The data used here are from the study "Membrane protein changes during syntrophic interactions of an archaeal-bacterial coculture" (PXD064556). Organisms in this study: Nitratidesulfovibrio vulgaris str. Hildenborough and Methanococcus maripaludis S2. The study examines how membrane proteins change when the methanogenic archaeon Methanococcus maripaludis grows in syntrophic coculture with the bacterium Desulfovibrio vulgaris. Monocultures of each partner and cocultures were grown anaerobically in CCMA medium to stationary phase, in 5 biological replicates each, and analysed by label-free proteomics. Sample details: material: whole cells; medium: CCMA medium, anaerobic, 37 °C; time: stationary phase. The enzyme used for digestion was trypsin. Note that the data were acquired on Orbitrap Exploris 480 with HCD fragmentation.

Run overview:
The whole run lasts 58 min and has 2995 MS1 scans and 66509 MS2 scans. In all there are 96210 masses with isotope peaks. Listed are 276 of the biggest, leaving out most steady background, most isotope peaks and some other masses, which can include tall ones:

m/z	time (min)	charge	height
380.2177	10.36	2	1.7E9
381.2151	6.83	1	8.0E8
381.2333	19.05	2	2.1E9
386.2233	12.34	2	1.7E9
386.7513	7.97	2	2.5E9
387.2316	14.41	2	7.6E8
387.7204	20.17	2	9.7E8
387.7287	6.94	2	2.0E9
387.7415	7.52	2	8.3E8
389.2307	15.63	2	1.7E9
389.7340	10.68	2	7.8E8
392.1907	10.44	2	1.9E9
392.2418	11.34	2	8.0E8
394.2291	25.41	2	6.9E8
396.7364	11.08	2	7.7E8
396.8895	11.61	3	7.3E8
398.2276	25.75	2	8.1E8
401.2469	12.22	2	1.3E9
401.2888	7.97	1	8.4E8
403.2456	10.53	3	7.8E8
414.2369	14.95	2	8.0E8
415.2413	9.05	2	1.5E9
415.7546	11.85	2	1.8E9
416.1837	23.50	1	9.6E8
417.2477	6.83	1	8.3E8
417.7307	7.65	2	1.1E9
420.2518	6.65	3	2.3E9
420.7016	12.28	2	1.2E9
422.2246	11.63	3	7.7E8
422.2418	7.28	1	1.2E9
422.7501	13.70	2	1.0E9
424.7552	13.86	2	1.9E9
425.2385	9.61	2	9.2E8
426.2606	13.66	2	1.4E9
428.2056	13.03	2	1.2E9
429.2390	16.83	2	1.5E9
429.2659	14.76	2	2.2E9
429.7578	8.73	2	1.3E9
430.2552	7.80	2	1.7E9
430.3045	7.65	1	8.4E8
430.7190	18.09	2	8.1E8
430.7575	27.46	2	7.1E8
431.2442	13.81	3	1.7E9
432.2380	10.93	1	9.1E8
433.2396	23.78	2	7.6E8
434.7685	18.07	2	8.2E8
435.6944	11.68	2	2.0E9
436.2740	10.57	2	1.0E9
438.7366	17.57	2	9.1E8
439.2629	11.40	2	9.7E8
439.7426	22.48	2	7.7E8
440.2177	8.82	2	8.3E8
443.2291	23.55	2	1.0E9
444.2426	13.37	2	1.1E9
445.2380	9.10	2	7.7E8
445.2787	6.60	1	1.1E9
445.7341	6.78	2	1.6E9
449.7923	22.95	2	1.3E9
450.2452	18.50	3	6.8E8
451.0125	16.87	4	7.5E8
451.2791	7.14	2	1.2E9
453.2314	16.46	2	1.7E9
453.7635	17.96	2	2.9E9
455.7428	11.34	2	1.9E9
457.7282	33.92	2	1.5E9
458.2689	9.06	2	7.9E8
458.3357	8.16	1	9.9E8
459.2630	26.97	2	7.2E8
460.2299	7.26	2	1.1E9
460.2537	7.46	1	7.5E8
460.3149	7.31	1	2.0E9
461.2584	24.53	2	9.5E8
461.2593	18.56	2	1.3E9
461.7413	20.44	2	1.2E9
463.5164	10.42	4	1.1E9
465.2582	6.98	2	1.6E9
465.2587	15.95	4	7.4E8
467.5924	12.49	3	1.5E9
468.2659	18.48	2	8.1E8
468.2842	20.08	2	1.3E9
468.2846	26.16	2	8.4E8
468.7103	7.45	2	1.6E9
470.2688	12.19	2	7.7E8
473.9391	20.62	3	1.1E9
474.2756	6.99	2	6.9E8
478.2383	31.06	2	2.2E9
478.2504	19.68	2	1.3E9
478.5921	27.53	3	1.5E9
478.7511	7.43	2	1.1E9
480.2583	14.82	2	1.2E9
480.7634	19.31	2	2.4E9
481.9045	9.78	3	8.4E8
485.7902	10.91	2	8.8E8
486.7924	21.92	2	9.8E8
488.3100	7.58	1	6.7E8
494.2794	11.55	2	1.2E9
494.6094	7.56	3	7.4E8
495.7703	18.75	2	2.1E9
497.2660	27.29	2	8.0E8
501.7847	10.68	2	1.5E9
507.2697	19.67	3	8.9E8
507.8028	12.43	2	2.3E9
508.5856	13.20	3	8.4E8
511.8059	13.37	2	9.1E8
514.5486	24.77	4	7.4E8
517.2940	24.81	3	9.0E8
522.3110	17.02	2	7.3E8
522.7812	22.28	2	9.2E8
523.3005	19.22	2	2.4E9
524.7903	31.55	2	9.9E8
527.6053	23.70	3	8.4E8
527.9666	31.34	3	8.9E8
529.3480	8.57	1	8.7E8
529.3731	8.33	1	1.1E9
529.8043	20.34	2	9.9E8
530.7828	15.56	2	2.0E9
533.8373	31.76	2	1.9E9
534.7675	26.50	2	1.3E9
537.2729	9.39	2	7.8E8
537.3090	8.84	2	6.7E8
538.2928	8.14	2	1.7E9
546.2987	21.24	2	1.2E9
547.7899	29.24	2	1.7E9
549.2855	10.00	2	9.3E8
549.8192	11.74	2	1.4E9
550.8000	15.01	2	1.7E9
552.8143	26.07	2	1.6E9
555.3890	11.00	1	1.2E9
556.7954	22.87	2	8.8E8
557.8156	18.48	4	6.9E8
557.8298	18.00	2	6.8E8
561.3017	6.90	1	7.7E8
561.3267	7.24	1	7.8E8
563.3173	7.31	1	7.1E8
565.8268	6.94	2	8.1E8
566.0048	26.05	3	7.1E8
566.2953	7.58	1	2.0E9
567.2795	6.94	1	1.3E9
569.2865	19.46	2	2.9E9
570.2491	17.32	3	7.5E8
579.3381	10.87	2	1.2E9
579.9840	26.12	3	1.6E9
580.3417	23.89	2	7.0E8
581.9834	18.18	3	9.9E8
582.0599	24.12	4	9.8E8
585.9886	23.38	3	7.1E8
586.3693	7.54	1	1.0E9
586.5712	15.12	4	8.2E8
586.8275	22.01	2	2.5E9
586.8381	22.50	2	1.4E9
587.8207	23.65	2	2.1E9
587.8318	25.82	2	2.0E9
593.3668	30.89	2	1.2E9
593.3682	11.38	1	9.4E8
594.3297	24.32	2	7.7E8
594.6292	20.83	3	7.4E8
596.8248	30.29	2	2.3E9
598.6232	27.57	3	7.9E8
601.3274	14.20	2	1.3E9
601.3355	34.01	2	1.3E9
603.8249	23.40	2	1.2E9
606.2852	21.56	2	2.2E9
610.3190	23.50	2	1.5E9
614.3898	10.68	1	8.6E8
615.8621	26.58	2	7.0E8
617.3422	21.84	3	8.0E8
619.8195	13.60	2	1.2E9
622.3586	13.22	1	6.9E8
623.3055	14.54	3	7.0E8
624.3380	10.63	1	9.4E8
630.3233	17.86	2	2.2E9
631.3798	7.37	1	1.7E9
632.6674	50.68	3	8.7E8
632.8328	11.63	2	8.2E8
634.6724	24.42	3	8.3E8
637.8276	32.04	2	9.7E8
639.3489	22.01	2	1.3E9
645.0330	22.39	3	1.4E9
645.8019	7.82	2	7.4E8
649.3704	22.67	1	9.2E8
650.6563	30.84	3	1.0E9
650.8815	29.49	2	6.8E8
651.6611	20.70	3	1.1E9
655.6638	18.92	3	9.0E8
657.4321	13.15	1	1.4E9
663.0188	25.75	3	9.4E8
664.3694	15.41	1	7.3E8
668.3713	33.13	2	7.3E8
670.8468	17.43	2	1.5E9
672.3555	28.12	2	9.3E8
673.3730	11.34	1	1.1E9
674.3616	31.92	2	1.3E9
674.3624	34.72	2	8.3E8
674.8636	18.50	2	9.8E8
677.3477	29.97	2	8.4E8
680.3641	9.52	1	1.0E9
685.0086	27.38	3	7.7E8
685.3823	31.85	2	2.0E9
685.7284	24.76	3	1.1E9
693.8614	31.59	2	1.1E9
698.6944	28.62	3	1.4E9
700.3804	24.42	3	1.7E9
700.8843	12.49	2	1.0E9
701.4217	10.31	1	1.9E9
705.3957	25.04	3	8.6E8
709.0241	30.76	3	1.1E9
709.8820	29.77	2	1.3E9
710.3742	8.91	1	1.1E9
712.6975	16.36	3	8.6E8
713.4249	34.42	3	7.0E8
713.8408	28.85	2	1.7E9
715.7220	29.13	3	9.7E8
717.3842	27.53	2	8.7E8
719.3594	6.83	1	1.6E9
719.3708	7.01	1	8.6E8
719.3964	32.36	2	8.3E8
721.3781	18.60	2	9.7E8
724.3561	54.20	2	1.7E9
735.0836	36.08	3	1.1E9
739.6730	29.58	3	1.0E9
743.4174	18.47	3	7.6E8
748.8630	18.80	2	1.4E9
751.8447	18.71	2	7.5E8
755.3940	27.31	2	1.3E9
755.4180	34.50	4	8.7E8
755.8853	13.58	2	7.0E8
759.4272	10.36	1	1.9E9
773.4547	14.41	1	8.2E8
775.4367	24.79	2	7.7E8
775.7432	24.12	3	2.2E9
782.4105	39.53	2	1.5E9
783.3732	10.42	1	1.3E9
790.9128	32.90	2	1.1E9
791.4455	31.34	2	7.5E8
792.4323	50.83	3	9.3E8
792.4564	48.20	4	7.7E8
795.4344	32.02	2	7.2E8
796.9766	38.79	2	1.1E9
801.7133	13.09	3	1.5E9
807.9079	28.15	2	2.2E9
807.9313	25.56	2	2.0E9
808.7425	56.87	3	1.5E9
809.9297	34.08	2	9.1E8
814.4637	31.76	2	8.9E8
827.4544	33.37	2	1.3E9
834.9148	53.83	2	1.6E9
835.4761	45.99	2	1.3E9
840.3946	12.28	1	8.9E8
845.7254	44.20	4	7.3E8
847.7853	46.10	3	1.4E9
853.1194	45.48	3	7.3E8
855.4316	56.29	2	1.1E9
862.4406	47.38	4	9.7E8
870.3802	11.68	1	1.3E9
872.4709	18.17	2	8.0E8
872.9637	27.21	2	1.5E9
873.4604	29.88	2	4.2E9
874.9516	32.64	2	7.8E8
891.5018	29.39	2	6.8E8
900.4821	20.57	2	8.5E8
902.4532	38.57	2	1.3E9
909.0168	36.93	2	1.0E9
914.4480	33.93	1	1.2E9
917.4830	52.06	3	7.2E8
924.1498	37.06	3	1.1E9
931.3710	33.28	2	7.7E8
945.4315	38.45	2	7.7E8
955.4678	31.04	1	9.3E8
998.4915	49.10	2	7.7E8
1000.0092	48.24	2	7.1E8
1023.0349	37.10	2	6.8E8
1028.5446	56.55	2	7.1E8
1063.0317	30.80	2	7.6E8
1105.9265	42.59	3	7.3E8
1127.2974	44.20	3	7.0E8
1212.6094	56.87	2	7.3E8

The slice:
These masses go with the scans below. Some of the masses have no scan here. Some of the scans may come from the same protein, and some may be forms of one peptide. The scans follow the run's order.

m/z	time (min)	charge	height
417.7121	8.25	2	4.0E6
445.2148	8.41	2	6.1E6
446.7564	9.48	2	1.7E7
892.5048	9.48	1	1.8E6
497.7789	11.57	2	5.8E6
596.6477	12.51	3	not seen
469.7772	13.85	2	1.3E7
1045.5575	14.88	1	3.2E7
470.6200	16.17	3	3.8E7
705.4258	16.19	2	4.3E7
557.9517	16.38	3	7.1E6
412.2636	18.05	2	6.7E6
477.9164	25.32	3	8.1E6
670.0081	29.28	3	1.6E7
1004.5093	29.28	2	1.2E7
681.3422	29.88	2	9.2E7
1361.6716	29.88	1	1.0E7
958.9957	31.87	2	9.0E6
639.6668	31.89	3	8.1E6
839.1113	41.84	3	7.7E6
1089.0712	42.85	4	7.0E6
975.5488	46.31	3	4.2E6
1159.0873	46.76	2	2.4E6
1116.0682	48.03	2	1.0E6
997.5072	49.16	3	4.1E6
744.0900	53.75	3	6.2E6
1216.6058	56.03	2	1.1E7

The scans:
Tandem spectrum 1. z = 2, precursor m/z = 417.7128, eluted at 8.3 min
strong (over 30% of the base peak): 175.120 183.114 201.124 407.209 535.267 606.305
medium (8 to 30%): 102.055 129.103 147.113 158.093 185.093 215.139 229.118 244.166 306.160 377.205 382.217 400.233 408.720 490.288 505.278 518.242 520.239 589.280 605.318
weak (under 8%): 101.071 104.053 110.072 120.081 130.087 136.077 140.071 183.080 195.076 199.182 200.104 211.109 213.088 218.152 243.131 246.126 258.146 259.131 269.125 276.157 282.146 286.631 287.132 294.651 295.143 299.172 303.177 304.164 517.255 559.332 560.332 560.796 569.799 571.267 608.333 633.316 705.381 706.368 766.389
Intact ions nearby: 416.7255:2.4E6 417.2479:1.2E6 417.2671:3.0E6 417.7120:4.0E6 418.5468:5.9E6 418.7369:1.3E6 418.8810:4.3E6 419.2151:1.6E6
Likeliest peptide: EVAQTMR [99%]
From: diguanylate cyclase (DVU_1805, Q72B33, Nitratidesulfovibrio vulgaris)
Explained peaks: imm Q = 101.071 | a1 = 102.055 | imm M = 104.053 | y1-NH3 = 158.093 | y1 = 175.120 | AQ internal = 200.104 | a2 = 201.124 | b2-H2O = 211.109 | b2 = 229.118 | y4-H2O²⁺ = 259.131 | b3-H2O = 282.146 | y5-H2O²⁺ = 294.651 | y5-NH3²⁺ = 295.143 | VAQ internal = 299.172 | y2 = 306.160 | y3 = 407.209 | y4-H2O = 517.255 | y4-NH3 = 518.242 | y4 = 535.267 | y5-NH3 = 589.280 | y5 = 606.305 | y6 = 705.381

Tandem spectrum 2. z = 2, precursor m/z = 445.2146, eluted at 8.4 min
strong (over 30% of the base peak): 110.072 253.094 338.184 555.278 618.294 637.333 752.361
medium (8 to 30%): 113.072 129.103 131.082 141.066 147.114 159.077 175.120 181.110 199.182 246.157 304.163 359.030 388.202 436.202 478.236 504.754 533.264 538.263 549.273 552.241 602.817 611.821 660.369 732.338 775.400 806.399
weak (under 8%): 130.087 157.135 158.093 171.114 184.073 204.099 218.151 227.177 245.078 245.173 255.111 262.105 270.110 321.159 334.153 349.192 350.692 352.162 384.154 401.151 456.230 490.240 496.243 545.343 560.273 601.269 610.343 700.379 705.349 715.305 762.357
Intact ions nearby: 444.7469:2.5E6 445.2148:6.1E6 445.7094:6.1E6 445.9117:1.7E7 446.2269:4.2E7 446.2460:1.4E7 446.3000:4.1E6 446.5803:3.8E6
Likeliest peptide: HDVAEYR [99%]
From: diguanylate cyclase (DVU_1805, Q72B33, Nitratidesulfovibrio vulgaris)
Explained peaks: imm H = 110.072 | y1-NH3 = 158.093 | VA internal = 171.114 | y1 = 175.120 | b2 = 253.094 | y2-NH3 = 321.159 | b3-H2O = 334.153 | y2 = 338.184 | b3 = 352.162 | y4 = 538.263 | b5 = 552.241 | y5 = 637.333 | b6 = 715.305 | y6 = 752.361

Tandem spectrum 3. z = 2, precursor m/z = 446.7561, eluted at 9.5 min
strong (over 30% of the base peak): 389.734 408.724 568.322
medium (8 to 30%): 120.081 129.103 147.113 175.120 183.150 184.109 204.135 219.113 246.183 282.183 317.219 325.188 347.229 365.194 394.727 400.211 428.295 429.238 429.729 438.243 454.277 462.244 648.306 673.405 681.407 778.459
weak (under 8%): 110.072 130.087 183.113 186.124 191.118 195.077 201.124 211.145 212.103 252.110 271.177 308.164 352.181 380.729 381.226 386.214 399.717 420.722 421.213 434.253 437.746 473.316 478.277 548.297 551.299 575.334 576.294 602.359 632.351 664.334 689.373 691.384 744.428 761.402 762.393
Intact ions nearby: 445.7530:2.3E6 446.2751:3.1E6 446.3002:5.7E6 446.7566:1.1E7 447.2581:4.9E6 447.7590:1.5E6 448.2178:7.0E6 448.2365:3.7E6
Likeliest peptide: NPINHIGK [99%]
From: S-adenosylmethionine synthase (mat, P0CW63, Methanococcus maripaludis)
Explained peaks: imm H = 110.072 | y1-H2O = 129.103 | y1-NH3 = 130.087 | y1 = 147.113 | PI-CO internal = 183.150 | a2 = 184.109 | y2-H2O = 186.124 | b2-NH3 = 195.077 | y2 = 204.135 | PI internal = 211.145 | b2 = 212.103 | NH internal = 252.110 | b3-NH3 = 308.164 | y3 = 317.219 | b3 = 325.188 | INH internal = 365.194 | y7²⁺ = 389.734 | prec-H2O²⁺ = 437.746 | prec-NH3²⁺ = 438.243 | y4 = 454.277 | PINH internal = 462.244 | INHI internal = 478.277 | a5 = 548.297 | y5-NH3 = 551.299 | y5 = 568.322 | PINHI internal = 575.334 | b5 = 576.294 | PINHIG internal = 632.351 | y6 = 681.407 | b6 = 689.373 | y7 = 778.459

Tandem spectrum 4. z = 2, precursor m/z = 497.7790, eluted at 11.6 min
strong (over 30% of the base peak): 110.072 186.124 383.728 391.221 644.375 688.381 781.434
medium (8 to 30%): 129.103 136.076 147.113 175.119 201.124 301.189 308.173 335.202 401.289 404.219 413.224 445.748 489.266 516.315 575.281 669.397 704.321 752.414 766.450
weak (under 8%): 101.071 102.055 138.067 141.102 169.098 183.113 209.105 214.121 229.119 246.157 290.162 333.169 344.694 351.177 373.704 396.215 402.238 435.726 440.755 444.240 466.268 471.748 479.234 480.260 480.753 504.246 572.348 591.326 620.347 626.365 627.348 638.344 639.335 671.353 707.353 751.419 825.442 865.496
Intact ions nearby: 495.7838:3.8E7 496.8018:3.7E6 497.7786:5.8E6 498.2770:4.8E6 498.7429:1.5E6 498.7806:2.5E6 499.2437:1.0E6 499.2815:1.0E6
Likeliest peptide: NVHQDILR [99%]
From: diguanylate cyclase (DVU_1805, Q72B33, Nitratidesulfovibrio vulgaris)
Explained peaks: imm Q = 101.071 | imm H = 110.072 | y1 = 175.119 | a2 = 186.124 | b2 = 214.121 | b3-H2O = 333.169 | b3 = 351.177 | y6²⁺ = 391.221 | y3 = 401.289 | y7²⁺ = 440.755 | b4 = 479.234 | prec-NH3²⁺ = 489.266 | y4 = 516.315 | y5-H2O = 626.365 | y5-NH3 = 627.348 | y5 = 644.375 | b6 = 707.353 | y6 = 781.434
Apparently also in the isolation window: EVPPAVTPGK (2+), giving y1 = 147.113 | b2 = 229.119 | y3 = 301.189 | y4 = 402.238 | y7 = 669.397 | y8 = 766.450

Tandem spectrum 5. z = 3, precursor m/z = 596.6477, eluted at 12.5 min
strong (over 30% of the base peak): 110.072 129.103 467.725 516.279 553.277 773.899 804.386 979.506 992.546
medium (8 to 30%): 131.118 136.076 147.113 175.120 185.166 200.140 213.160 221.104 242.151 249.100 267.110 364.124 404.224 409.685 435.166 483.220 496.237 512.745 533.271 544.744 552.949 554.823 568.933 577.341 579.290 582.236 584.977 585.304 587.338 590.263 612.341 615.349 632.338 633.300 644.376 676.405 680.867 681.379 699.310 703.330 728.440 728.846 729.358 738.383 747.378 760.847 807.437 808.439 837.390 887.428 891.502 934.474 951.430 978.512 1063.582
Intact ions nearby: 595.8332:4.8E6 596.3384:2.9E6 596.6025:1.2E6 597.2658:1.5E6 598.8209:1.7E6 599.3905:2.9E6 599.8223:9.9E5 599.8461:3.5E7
Likeliest peptide: LQADHDALTQLHNRR [99%]
From: diguanylate cyclase (DVU_1805, Q72B33, Nitratidesulfovibrio vulgaris)
Explained peaks: imm H = 110.072 | y1 = 175.120 | b2 = 242.151 | y9²⁺ = 554.823 | y10²⁺ = 612.341 | y11²⁺ = 680.867 | b13²⁺ = 729.358 | y12²⁺ = 738.383 | y13²⁺ = 773.899
Apparently also in the isolation window: KATYLVPGGGTK (2+), giving y1 = 147.113 | b2 = 200.140 | y6 = 516.279 | b5 = 577.341 | y7 = 615.349 | b6 = 676.405 | y9 = 891.502 | y10 = 992.546 | y11 = 1063.582

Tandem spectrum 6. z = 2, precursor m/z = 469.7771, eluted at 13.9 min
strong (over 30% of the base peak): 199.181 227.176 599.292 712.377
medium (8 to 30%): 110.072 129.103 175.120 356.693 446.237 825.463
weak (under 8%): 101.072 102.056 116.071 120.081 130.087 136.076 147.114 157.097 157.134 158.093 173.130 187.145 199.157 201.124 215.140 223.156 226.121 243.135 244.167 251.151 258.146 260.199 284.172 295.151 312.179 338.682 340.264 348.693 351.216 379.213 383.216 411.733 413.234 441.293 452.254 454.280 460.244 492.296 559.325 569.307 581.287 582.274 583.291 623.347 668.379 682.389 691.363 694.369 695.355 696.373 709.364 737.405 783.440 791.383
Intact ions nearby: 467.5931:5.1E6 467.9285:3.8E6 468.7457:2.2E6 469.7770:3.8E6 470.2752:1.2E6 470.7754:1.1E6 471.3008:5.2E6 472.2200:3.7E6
Likeliest peptide: LLLESAHR [99%]
From: diguanylate cyclase (DVU_1805, Q72B33, Nitratidesulfovibrio vulgaris)
Explained peaks: imm E = 102.056 | imm H = 110.072 | y1-NH3 = 158.093 | y1 = 175.120 | a2 = 199.181 | LE-CO internal = 215.140 | b2 = 227.176 | LE internal = 243.135 | y2-NH3 = 295.151 | y2 = 312.179 | b3 = 340.264 | y6²⁺ = 356.693 | y3 = 383.216 | y7²⁺ = 413.234 | y5-H2O = 581.287 | y5 = 599.292 | y6-H2O = 694.369 | y6-NH3 = 695.355 | y6 = 712.377 | y7 = 825.463

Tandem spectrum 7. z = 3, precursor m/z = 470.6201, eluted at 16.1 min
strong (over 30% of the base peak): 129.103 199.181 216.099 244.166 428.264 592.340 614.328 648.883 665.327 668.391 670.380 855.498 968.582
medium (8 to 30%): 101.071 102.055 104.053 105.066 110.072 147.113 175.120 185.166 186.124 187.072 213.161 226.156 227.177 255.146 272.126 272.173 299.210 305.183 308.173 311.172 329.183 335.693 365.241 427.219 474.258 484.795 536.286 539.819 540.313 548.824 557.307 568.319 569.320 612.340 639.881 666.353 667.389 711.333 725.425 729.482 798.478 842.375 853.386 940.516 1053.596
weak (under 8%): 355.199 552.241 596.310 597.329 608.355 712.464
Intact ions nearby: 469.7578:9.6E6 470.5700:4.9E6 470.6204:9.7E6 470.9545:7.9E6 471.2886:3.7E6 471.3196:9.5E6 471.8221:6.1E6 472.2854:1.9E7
Likeliest peptide: ILSQIGKPVTEPK [99%]
From: S-adenosylmethionine synthase (mat, P0CW63, Methanococcus maripaludis)
Explained peaks: imm Q = 101.071 | imm E = 102.055 | y1-H2O = 129.103 | y1 = 147.113 | GK internal = 186.124 | a2 = 199.181 | SQ internal = 216.099 | y2-H2O = 226.156 | b2 = 227.177 | y2 = 244.166 | IGK internal = 299.210 | LSQ-H2O internal = 311.172 | LSQ internal = 329.183 | y6²⁺ = 335.693 | y3-H2O = 355.199 | PVTE internal = 427.219 | y4 = 474.258 | y9²⁺ = 484.795 | y10-H2O²⁺ = 539.819 | y10-NH3²⁺ = 540.313 | y10²⁺ = 548.824 | y11²⁺ = 592.340 | y12-H2O²⁺ = 639.881 | y12²⁺ = 648.883 | y6 = 670.380 | y7 = 798.478 | y8 = 855.498 | y9 = 968.582
Apparently also in the isolation window: IGHVEEMGEGVPR (3+), giving y1 = 175.120 | y2 = 272.173 | b3 = 308.173 | y4 = 428.264 | b5 = 536.286 | y5 = 557.307 | y6 = 614.328 | b6 = 665.327 | b8 = 853.386

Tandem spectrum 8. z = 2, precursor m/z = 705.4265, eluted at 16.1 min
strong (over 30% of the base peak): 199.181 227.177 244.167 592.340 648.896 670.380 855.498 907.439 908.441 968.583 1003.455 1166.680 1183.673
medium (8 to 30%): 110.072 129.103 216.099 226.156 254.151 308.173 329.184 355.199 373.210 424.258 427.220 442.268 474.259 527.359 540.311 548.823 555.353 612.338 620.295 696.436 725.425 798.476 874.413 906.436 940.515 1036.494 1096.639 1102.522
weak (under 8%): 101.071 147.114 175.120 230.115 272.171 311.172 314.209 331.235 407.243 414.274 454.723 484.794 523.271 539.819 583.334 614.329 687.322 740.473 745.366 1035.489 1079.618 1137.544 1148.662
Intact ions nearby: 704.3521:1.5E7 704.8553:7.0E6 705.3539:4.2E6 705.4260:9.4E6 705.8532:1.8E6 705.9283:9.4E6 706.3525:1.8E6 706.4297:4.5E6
Same neutral mass as scan 7, in a different charge state and at about the same time. The peaks in common include scan 7's y4, y6, y7, y8, y9, y9²⁺, y10²⁺ and y11²⁺.
Likeliest peptide: ILSQIGKPVTEPK [99%]
From: S-adenosylmethionine synthase (mat, P0CW63, Methanococcus maripaludis)
Explained peaks: imm Q = 101.071 | y1-H2O = 129.103 | y1 = 147.114 | a2 = 199.181 | SQ internal = 216.099 | y2-H2O = 226.156 | b2 = 227.177 | y2 = 244.167 | LSQ-H2O internal = 311.172 | b3 = 314.209 | LSQ internal = 329.184 | y3-H2O = 355.199 | y3 = 373.210 | a4 = 414.274 | b4-H2O = 424.258 | PVTE internal = 427.220 | b4 = 442.268 | y4 = 474.259 | y9²⁺ = 484.794 | a5 = 527.359 | y10-H2O²⁺ = 539.819 | y10-NH3²⁺ = 540.311 | y10²⁺ = 548.823 | b5 = 555.353 | y11-H2O²⁺ = 583.334 | y11²⁺ = 592.340 | y6 = 670.380 | b7 = 740.473 | y7 = 798.476 | y8 = 855.498 | y9 = 968.583 | y10-NH3 = 1079.618 | y10 = 1096.639 | b11-H2O = 1148.662 | b11 = 1166.680 | y11 = 1183.673

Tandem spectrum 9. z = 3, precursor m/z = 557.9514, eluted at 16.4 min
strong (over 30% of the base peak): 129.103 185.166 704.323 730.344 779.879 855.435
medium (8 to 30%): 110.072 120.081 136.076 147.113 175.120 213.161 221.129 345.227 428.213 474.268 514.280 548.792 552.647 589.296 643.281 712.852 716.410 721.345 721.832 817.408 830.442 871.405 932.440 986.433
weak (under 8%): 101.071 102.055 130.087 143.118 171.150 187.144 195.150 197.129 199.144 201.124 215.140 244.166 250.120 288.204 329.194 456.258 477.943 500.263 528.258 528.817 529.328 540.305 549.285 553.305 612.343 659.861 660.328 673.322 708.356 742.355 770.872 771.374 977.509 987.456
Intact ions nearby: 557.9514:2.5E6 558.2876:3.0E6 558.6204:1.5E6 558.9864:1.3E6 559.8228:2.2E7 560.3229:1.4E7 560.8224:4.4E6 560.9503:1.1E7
Likeliest peptide: LVNREQDLDDEGLR [99%]
From: Phosphatidylglycerol lysyltransferase C-terminal domain-containing protein (DVU_2554, Q728P9, Nitratidesulfovibrio vulgaris)
Explained peaks: imm Q = 101.071 | imm E = 102.055 | y1 = 175.120 | a2 = 185.166 | b2-H2O = 195.150 | b2 = 213.161 | y2 = 288.204 | y3 = 345.227 | y4-H2O = 456.258 | y4 = 474.268 | NREQ internal = 528.258 | y5 = 589.296 | b5 = 612.343 | y11²⁺ = 673.322 | y6 = 704.323 | y12-H2O²⁺ = 721.345 | y12-NH3²⁺ = 721.832 | y12²⁺ = 730.344 | y13-H2O²⁺ = 770.872 | y13-H2O²⁺+i = 771.374 | y13²⁺ = 779.879 | y7 = 817.408 | b7 = 855.435 | y8 = 932.440

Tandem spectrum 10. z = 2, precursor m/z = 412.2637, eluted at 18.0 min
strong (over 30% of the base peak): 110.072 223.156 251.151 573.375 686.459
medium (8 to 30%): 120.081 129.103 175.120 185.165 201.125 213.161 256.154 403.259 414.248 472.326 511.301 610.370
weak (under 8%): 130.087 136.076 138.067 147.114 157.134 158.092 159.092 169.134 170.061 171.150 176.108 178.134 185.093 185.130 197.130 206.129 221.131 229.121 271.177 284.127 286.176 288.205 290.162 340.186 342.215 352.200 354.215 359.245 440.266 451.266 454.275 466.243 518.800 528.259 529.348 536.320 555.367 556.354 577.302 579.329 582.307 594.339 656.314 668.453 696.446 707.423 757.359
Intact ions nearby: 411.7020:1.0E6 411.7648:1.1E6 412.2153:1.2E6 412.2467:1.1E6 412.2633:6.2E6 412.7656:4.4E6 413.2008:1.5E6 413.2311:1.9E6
Likeliest peptide: HLTLALR [99%]
From: diguanylate cyclase (DVU_1805, Q72B33, Nitratidesulfovibrio vulgaris)
Explained peaks: imm H = 110.072 | LA-CO internal = 157.134 | y1-NH3 = 158.092 | y1 = 175.120 | LA internal = 185.130 | a2 = 223.156 | b2 = 251.151 | y2-NH3 = 271.177 | TLA internal = 286.176 | y2 = 288.205 | y3-NH3 = 342.215 | b3 = 352.200 | y3 = 359.245 | prec-H2O²⁺ = 403.259 | y4 = 472.326 | b5 = 536.320 | y5-H2O = 555.367 | y5-NH3 = 556.354 | y5 = 573.375 | y6-H2O = 668.453 | y6 = 686.459

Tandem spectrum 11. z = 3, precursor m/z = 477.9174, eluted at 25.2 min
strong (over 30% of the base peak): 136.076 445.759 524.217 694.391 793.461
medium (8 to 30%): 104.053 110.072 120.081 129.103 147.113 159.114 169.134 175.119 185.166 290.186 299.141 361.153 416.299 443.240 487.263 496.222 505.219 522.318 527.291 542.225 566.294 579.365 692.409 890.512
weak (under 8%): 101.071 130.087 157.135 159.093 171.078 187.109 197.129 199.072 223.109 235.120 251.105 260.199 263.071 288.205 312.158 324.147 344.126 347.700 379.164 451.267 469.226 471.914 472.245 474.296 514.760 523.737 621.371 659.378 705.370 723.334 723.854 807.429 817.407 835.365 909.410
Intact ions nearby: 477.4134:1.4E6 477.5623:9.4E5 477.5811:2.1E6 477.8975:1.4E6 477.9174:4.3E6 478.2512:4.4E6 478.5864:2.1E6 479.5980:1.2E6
Likeliest peptide: QSYYPVDYLRK [99%]
From: Phosphatidylglycerol lysyltransferase C-terminal domain-containing protein (DVU_2554, Q728P9, Nitratidesulfovibrio vulgaris)
Explained peaks: a1 = 101.071 | y1-H2O = 129.103 | y1-NH3 = 130.087 | imm Y = 136.076 | y1 = 147.113 | PV-CO internal = 169.134 | PV internal = 197.129 | b2-NH3 = 199.072 | SY-CO internal = 223.109 | SY internal = 251.105 | y4²⁺ = 290.186 | PVD internal = 312.158 | y5²⁺ = 347.700 | b3-H2O = 361.153 | b3 = 379.164 | y3 = 416.299 | y7²⁺ = 445.759 | prec-H2O³⁺ = 471.914 | prec-NH3³⁺ = 472.245 | b4-H2O = 524.217 | y8²⁺ = 527.291 | b4 = 542.225 | y4 = 579.365 | y5 = 694.391 | y6 = 793.461 | b7-H2O = 835.365 | y7 = 890.512

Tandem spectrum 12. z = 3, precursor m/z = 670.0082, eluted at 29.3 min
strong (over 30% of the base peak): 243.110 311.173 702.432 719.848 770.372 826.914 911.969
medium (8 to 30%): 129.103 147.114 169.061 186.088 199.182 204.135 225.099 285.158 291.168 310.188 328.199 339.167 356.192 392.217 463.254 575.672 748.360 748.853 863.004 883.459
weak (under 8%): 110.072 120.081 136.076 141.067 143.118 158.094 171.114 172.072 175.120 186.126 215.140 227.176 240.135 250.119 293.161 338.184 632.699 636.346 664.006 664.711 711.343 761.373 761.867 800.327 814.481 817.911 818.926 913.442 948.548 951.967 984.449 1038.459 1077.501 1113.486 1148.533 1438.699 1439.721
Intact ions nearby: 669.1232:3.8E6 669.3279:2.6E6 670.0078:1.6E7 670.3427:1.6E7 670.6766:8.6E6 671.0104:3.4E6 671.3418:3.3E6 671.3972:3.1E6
Likeliest peptide: ANGLITPFRPMSMEATSGK [99%]
From: S-adenosylmethionine synthase (mat, P0CW63, Methanococcus maripaludis)
Explained peaks: imm F = 120.081 | y1-H2O = 129.103 | GL-CO internal = 143.118 | y1 = 147.114 | a2 = 158.094 | b2-NH3 = 169.061 | GL internal = 171.114 | NG internal = 172.072 | b2 = 186.088 | y2-H2O = 186.126 | LI-CO internal = 199.182 | y2 = 204.135 | IT internal = 215.140 | b3-H2O = 225.099 | LI internal = 227.176 | b3 = 243.110 | NGL internal = 285.158 | y3 = 291.168 | a4 = 328.199 | b4-H2O = 338.184 | b4-NH3 = 339.167 | b4 = 356.192 | y4 = 392.217 | y5 = 463.254 | prec-H2O³⁺ = 664.006 | y13²⁺ = 719.848 | y14-H2O²⁺ = 761.373 | y14²⁺ = 770.372 | y15-H2O²⁺ = 817.911 | y15²⁺ = 826.914 | y16²⁺ = 883.459 | y17²⁺ = 911.969 | y10 = 1038.459 | y13 = 1438.699

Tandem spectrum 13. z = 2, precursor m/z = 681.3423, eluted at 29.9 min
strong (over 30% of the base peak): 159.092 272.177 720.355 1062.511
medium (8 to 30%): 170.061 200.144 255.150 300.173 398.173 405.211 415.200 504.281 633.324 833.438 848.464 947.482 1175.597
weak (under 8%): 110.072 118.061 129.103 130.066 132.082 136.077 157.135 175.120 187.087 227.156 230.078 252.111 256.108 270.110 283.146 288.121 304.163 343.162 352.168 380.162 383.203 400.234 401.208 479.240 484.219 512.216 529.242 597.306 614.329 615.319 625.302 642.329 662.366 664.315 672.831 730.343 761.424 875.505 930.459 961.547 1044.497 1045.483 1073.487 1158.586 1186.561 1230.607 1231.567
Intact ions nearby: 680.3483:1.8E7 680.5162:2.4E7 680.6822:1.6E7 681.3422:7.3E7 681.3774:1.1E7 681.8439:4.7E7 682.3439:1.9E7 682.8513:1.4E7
Likeliest peptide: WLDNISEVTER [99%]
From: S-adenosylmethionine synthase (mat, P0CW63, Methanococcus maripaludis)
Explained peaks: imm W = 159.092 | y1 = 175.120 | DN internal = 230.078 | a2 = 272.177 | b2 = 300.173 | y2 = 304.163 | LDN internal = 343.162 | y6-NH3²⁺ = 352.168 | y3 = 405.211 | b3 = 415.200 | y4 = 504.281 | b4-NH3 = 512.216 | b4 = 529.242 | a5 = 614.329 | b5-NH3 = 625.302 | y5 = 633.324 | b5 = 642.329 | prec-NH3²⁺ = 672.831 | y6 = 720.355 | y7 = 833.438 | y8-NH3 = 930.459 | y8 = 947.482 | y9-H2O = 1044.497 | y9-NH3 = 1045.483 | y9 = 1062.511 | y10 = 1175.597

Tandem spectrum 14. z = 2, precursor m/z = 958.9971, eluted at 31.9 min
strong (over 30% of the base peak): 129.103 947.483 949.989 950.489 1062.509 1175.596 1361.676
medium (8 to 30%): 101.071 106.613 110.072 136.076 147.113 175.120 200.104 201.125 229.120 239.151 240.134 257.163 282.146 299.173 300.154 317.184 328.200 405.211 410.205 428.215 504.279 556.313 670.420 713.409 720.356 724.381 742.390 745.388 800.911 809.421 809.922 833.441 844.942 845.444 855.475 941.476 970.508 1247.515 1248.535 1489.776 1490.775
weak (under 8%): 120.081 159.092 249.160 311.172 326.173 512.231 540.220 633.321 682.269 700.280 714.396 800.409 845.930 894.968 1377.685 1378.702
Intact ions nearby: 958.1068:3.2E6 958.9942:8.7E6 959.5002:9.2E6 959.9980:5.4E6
Compared with scan 13, the neutral mass is about 555.31 Da heavier. The peaks in common include scan 13's y3, y4, y5, y6, y7, y8, y9 and y10. Moved by the same mass: that scan's b2 to 855.475 (b7 here), b3 to 970.508 (b8 here).
Likeliest peptide: EVAQKWLDNISEVTER [99%]
From: S-adenosylmethionine synthase (mat, P0CW63, Methanococcus maripaludis)
Explained peaks: imm Q = 101.071 | imm W = 159.092 | y1 = 175.120 | AQ internal = 200.104 | a2 = 201.125 | b2 = 229.120 | QK internal = 257.163 | b3-H2O = 282.146 | VAQ internal = 299.173 | b3 = 300.154 | AQK internal = 328.200 | y3 = 405.211 | b4-H2O = 410.205 | b4 = 428.215 | y4 = 504.279 | b5 = 556.313 | y5 = 633.321 | a6 = 714.396 | y6 = 720.356 | b6-H2O = 724.381 | b6 = 742.390 | y12²⁺ = 745.388 | y13-H2O²⁺ = 800.409 | y13-NH3²⁺ = 800.911 | y13²⁺ = 809.421 | y13²⁺+i = 809.922 | y7 = 833.441 | y14²⁺ = 844.942 | y14²⁺+i = 845.444 | b7 = 855.475 | y8 = 947.483 | prec-H2O²⁺ = 949.989 | prec-NH3²⁺ = 950.489 | b8 = 970.508 | y9 = 1062.509 | y10 = 1175.596 | y11 = 1361.676 | y12 = 1489.776 | y12+i = 1490.775

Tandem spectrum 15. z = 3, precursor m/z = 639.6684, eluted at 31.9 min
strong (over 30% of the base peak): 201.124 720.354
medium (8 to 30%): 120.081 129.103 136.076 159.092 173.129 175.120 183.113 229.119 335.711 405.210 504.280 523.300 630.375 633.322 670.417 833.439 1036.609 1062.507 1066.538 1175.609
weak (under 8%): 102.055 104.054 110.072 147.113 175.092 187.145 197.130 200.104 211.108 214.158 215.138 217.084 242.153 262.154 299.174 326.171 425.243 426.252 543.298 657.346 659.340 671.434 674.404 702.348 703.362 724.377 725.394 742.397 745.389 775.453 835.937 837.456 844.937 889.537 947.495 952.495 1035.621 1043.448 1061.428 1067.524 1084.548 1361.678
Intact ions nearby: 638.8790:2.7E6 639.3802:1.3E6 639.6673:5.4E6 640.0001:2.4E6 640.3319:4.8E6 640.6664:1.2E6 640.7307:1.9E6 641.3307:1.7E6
The same neutral mass as scan 14, in a different charge state and at about the same time. The peaks in common include scan 14's y4, y5, y6, y7, y9, y11, y12²⁺ and y14²⁺.
Likeliest peptide: EVAQKWLDNISEVTER [99%]
From: S-adenosylmethionine synthase (mat, P0CW63, Methanococcus maripaludis)
Explained peaks: a1 = 102.055 | imm W = 159.092 | y1 = 175.120 | AQ internal = 200.104 | a2 = 201.124 | b2-H2O = 211.108 | SE internal = 217.084 | b2 = 229.119 | VAQ internal = 299.174 | y3 = 405.210 | y4 = 504.280 | KWLD internal = 543.298 | y5 = 633.322 | y6-H2O = 702.348 | y6 = 720.354 | b6-H2O = 724.377 | b6 = 742.397 | y12²⁺ = 745.389 | y7 = 833.439 | y14-H2O²⁺ = 835.937 | b7-H2O = 837.456 | y14²⁺ = 844.937 | b8-H2O = 952.495 | y9 = 1062.507 | b9-H2O = 1066.538 | b9-NH3 = 1067.524 | b9 = 1084.548 | y11 = 1361.678

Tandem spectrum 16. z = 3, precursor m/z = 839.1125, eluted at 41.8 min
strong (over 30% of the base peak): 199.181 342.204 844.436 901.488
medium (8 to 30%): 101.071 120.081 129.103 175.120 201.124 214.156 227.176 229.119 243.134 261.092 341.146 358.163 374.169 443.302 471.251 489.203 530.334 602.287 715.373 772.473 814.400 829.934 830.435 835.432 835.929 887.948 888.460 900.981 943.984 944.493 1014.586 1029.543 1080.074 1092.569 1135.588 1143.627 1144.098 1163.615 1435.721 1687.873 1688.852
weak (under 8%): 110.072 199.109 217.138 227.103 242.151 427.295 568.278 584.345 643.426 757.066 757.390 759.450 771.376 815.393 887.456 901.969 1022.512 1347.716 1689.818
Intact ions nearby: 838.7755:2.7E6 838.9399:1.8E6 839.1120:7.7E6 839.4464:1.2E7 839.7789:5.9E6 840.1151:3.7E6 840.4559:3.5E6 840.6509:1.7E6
Likeliest peptide: ILDIEMIPENGFELEELSPKAK [99%]
From: S-adenosylmethionine synthase (mat, P0CW63, Methanococcus maripaludis)
Explained peaks: imm F = 120.081 | y1-H2O = 129.103 | PE-CO internal = 199.109 | a2 = 199.181 | y2-NH3 = 201.124 | PE internal = 227.103 | b2 = 227.176 | LD internal = 229.119 | IE internal = 243.134 | EM internal = 261.092 | PEN internal = 341.146 | b3 = 342.204 | DIE internal = 358.163 | y4 = 443.302 | DIEM internal = 489.203 | y5 = 530.334 | y6 = 643.426 | b6 = 715.373 | y15-H2O²⁺ = 835.432 | y15-NH3²⁺ = 835.929 | y15²⁺ = 844.436 | y16²⁺ = 900.981 | y8 = 901.488 | y9 = 1014.586 | y18-NH3²⁺ = 1022.512 | y10 = 1143.627 | y12 = 1347.716 | y15 = 1687.873

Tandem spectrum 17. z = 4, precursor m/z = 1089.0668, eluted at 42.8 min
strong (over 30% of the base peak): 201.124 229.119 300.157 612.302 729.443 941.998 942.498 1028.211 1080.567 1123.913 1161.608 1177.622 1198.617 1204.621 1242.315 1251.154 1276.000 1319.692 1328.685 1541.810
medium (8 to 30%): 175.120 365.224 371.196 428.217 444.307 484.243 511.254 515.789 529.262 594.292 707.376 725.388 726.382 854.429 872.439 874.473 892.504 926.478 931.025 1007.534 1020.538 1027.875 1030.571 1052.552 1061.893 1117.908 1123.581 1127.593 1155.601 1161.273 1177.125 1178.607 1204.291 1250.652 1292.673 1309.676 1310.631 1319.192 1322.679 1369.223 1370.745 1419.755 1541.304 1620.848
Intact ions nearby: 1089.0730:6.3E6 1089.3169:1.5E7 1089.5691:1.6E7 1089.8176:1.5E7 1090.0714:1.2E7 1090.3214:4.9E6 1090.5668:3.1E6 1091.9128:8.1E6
Likeliest peptide: unknown

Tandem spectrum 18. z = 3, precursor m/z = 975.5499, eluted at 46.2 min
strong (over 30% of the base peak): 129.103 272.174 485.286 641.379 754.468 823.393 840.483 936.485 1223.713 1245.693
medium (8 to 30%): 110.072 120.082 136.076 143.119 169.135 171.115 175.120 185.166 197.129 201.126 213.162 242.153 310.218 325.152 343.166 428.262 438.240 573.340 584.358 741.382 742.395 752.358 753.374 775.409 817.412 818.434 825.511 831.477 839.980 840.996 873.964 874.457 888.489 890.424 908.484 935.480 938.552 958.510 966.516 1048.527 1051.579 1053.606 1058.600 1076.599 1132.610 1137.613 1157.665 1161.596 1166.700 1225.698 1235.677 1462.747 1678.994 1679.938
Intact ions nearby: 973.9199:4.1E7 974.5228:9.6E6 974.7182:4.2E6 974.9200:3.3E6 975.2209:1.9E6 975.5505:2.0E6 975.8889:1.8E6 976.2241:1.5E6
Likeliest peptide: not identified
A peptide near this m/z would explain some peaks: LSDEAHVAIPVIPTGSIGLDLALGVGGVPR (3+), giving y1 = 175.120 | y2 = 272.174 | y4 = 428.262 | y5 = 485.286 | b7 = 752.358 | b8 = 823.393 | b9 = 936.485 | y11 = 1053.606 | y13 = 1223.713

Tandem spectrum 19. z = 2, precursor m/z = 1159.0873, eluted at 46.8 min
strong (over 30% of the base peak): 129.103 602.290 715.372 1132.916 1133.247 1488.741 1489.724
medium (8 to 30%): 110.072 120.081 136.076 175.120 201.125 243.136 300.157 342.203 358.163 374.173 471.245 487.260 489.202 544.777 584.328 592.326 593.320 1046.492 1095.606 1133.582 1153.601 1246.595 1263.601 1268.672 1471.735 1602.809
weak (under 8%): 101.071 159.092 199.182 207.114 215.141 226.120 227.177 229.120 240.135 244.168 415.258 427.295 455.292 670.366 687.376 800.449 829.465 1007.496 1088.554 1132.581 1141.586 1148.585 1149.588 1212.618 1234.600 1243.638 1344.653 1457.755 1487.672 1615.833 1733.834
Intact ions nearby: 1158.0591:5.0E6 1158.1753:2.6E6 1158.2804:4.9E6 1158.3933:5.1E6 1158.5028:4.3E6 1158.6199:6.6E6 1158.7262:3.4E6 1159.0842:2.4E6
Against scan 16, the neutral mass is about 198.16 Da lighter. Recurring here: that scan's b2, b3 and b6. Moved by the same mass: that scan's y15 to 1489.724 (y13 here).
Likeliest peptide: ILDIEMIPEN[+0.9840]GFELEELSPK [80%]
From: S-adenosylmethionine synthase (mat, P0CW63, Methanococcus maripaludis), if the peptide is right
Explained peaks: imm F = 120.081 | y1-H2O = 129.103 | a2 = 199.182 | b2 = 227.177 | y2 = 244.168 | b3 = 342.203 | DIE internal = 358.163 | IEM internal = 374.173 | a4 = 427.295 | b4 = 455.292 | LDIE internal = 471.245 | IEMI internal = 487.260 | DIEM internal = 489.202 | b5 = 584.328 | a6 = 687.376 | b6 = 715.372 | y10 = 1148.585 | y10+i = 1149.588 | y11-NH3 = 1246.595 | y11 = 1263.601 | y13 = 1489.724 | y14 = 1602.809 | y15 = 1733.834

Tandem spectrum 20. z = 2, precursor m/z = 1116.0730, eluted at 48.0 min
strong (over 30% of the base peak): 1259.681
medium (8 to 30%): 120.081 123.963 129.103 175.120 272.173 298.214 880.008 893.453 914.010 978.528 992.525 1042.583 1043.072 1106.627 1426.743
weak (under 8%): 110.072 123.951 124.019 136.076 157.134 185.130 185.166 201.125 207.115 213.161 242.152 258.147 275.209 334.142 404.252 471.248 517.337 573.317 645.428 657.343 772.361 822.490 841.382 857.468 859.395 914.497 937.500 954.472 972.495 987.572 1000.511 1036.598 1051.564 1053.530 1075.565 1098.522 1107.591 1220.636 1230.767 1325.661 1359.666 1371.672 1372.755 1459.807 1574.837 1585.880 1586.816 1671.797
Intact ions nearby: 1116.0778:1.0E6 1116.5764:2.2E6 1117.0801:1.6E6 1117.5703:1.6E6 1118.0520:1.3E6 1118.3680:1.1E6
Likeliest peptide: VLEEWDSIPGLVGGALYAEGR [90%]
From: Phosphatidylglycerol lysyltransferase C-terminal domain-containing protein (DVU_2554, Q728P9, Nitratidesulfovibrio vulgaris)
Explained peaks: imm Y = 136.076 | y1 = 175.120 | a2 = 185.166 | b2 = 213.161 | GAL internal = 242.152 | b4 = 471.248 | b6 = 772.361 | b7-H2O = 841.382 | b7 = 859.395 | y9 = 893.453 | b8-H2O = 954.472 | y10 = 992.525 | y13 = 1259.681 | y14 = 1372.755 | y15 = 1459.807 | y16 = 1574.837

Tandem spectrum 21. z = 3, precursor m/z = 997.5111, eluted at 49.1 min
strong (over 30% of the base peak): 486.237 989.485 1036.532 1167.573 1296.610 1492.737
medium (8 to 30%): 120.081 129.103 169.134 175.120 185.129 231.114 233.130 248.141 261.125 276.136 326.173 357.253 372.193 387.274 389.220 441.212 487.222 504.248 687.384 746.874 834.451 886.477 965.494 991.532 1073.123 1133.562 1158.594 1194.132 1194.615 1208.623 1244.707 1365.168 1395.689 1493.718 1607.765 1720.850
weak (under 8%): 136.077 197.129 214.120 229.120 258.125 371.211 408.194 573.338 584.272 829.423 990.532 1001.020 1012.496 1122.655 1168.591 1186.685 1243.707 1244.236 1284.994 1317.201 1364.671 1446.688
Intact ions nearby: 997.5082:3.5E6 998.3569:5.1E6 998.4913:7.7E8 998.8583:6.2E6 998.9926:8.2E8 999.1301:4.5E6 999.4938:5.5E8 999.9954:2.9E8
Likeliest peptide: NTFGAIAMALAETPALGKDQAQALDSVMR [50%]
From: diguanylate cyclase (DVU_1805, Q72B33, Nitratidesulfovibrio vulgaris), if the peptide is right
Explained peaks: imm F = 120.081 | y1 = 175.120 | y18²⁺ = 965.494 | b20²⁺ = 1001.020 | b21²⁺ = 1036.532 | y22²⁺ = 1158.594
Apparently also in the isolation window: QFLDPVEMAMFNADVIR (2+), giving b2 = 276.136 | y3 = 387.274 | b3 = 389.220 | b4 = 504.248 | y5 = 573.338 | y6 = 687.384 | y7 = 834.451 | y10 = 1167.573 | y11 = 1296.610 | y12 = 1395.689 | y13 = 1492.737 | y14 = 1607.765 | y15 = 1720.850

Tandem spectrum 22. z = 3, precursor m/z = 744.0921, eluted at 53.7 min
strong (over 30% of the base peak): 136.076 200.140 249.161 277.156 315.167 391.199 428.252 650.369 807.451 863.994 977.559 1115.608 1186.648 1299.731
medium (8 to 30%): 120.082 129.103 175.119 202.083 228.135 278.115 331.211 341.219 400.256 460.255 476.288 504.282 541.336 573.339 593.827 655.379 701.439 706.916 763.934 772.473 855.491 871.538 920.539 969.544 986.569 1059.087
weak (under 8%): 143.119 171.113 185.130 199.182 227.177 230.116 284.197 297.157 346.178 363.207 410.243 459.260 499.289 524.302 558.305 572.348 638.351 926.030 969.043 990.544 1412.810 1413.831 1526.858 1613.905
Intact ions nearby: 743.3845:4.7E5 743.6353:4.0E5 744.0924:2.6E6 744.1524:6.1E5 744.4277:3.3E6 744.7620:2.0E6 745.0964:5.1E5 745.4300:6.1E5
Likeliest peptide: IYNILSNIIAEDVAKIEGVR [99%]
From: S-adenosylmethionine synthase (mat, P0CW63, Methanococcus maripaludis)
Explained peaks: imm Y = 136.076 | VA-CO internal = 143.119 | VA internal = 171.113 | y1 = 175.119 | IA internal = 185.130 | IL-CO internal = 199.182 | AK internal = 200.140 | SN internal = 202.083 | IL internal = 227.177 | NI internal = 228.135 | a2 = 249.161 | b2 = 277.156 | YN internal = 278.115 | LSN-H2O internal = 297.157 | LSN internal = 315.167 | y3 = 331.211 | NIL internal = 341.219 | a3 = 363.207 | b3 = 391.199 | NILS internal = 428.252 | y4 = 460.255 | a4 = 476.288 | b4 = 504.282 | y10²⁺ = 558.305 | y5 = 573.339 | y11²⁺ = 593.827 | y12²⁺ = 650.369 | y6 = 701.439 | y13²⁺ = 706.916 | y14²⁺ = 763.934 | y7 = 772.473 | y15²⁺ = 807.451 | y16²⁺ = 863.994 | y8 = 871.538 | y17²⁺ = 920.539 | y18-NH3²⁺ = 969.043 | y9-NH3 = 969.544 | y18²⁺ = 977.559 | y9 = 986.569 | y19²⁺ = 1059.087 | y10 = 1115.608 | y11 = 1186.648 | y12 = 1299.731 | y13 = 1412.810 | y14 = 1526.858 | y15 = 1613.905

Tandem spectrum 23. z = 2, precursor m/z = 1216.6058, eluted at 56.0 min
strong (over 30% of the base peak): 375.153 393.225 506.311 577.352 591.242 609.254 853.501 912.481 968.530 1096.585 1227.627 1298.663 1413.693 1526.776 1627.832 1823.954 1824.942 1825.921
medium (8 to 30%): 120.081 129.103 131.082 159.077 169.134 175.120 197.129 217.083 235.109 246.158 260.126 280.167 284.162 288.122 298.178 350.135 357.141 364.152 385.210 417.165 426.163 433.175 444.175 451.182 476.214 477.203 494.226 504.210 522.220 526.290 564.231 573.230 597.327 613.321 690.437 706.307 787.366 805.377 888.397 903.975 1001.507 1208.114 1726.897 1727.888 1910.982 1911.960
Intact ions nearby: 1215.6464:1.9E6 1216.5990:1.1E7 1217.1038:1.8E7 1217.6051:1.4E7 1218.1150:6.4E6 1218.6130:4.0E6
Likeliest peptide: SATDFSPVTLDAMQDYLALFAR [99%]
From: Phosphatidylglycerol lysyltransferase C-terminal domain-containing protein (DVU_2554, Q728P9, Nitratidesulfovibrio vulgaris)
Explained peaks: imm F = 120.081 | a2 = 131.082 | b2 = 159.077 | PV-CO internal = 169.134 | y1 = 175.120 | PV internal = 197.129 | TD internal = 217.083 | FS internal = 235.109 | y2 = 246.158 | b3 = 260.126 | PVT-H2O internal = 280.167 | SPV internal = 284.162 | ATD internal = 288.122 | PVT internal = 298.178 | DFS internal = 350.135 | b4-H2O = 357.141 | TDF internal = 364.152 | b4 = 375.153 | SPVT internal = 385.210 | y3 = 393.225 | TDFS internal = 451.182 | a5 = 494.226 | b5-H2O = 504.210 | y4 = 506.311 | b5 = 522.220 | PVTLD internal = 526.290 | y5 = 577.352 | b6-H2O = 591.242 | PVTLDA internal = 597.327 | b6 = 609.254 | y6 = 690.437 | b7 = 706.307 | b8-H2O = 787.366 | b8 = 805.377 | y7 = 853.501 | y16²⁺ = 912.481 | y8 = 968.530 | b10-H2O = 1001.507 | y9 = 1096.585 | y10 = 1227.627 | y11 = 1298.663 | y12 = 1413.693 | y13 = 1526.776 | y14 = 1627.832 | y15 = 1726.897 | y15+i = 1727.888 | y16 = 1823.954 | y17 = 1910.982

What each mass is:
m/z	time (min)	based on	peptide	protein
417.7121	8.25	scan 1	EVAQTMR	diguanylate cyclase (Q72B33)
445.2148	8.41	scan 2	HDVAEYR	diguanylate cyclase (Q72B33)
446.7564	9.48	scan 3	NPINHIGK	mat
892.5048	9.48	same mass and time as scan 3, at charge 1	NPINHIGK	mat
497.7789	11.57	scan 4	NVHQDILR	diguanylate cyclase (Q72B33)
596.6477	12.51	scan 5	LQADHDALTQLHNRR	diguanylate cyclase (Q72B33)
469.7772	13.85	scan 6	LLLESAHR	diguanylate cyclase (Q72B33)
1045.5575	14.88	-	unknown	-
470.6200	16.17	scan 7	ILSQIGKPVTEPK	mat
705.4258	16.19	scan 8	ILSQIGKPVTEPK	mat
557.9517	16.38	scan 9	LVNREQDLDDEGLR	Phosphatidylglycerol lysyltransferase C-terminal domain-containing protein (Q728P9)
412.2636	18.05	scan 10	HLTLALR	diguanylate cyclase (Q72B33)
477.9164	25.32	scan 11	QSYYPVDYLRK	Phosphatidylglycerol lysyltransferase C-terminal domain-containing protein (Q728P9)
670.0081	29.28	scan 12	ANGLITPFRPMSMEATSGK	mat
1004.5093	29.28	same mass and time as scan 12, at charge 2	ANGLITPFRPMSMEATSGK	mat
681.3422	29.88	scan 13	WLDNISEVTER	mat
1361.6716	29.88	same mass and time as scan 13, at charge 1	WLDNISEVTER	mat
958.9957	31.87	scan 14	EVAQKWLDNISEVTER	mat
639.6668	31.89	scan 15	EVAQKWLDNISEVTER	mat
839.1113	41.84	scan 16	ILDIEMIPENGFELEELSPKAK	mat
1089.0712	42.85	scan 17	unknown	-
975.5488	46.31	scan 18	unknown	-
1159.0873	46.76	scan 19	ILDIEMIPEN[+0.9840]GFELEELSPK (uncertain)	mat, if the peptide is right
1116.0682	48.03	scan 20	VLEEWDSIPGLVGGALYAEGR	Phosphatidylglycerol lysyltransferase C-terminal domain-containing protein (Q728P9)
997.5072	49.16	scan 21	NTFGAIAMALAETPALGKDQAQALDSVMR (uncertain)	diguanylate cyclase (Q72B33), if the peptide is right
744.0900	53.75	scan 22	IYNILSNIIAEDVAKIEGVR	mat
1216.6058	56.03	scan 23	SATDFSPVTLDAMQDYLALFAR	Phosphatidylglycerol lysyltransferase C-terminal domain-containing protein (Q728P9)

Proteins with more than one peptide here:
- Scans 1, 2, 4, 5, 6 and 10: 6 peptides of diguanylate cyclase (DVU_1805, Q72B33, Nitratidesulfovibrio vulgaris). These scans cover residues 124-131, 221-228, 232-238, 295-301, 311-325 and 373-379 of its 487 residues. Scan 21 may belong here too.
- Scans 3, 7, 8, 12, 13, 14, 15, 16 and 22: 7 peptides of S-adenosylmethionine synthase (mat, P0CW63, Methanococcus maripaludis). These scans cover residues 294-340 and 346-396 of its 405 residues. Scan 19 may belong here too.
- Scans 9, 11, 20 and 23: 4 peptides of Phosphatidylglycerol lysyltransferase C-terminal domain-containing protein (DVU_2554, Q728P9, Nitratidesulfovibrio vulgaris). These scans cover residues 2-23, 192-212, 259-272 and 276-286 of its 294 residues.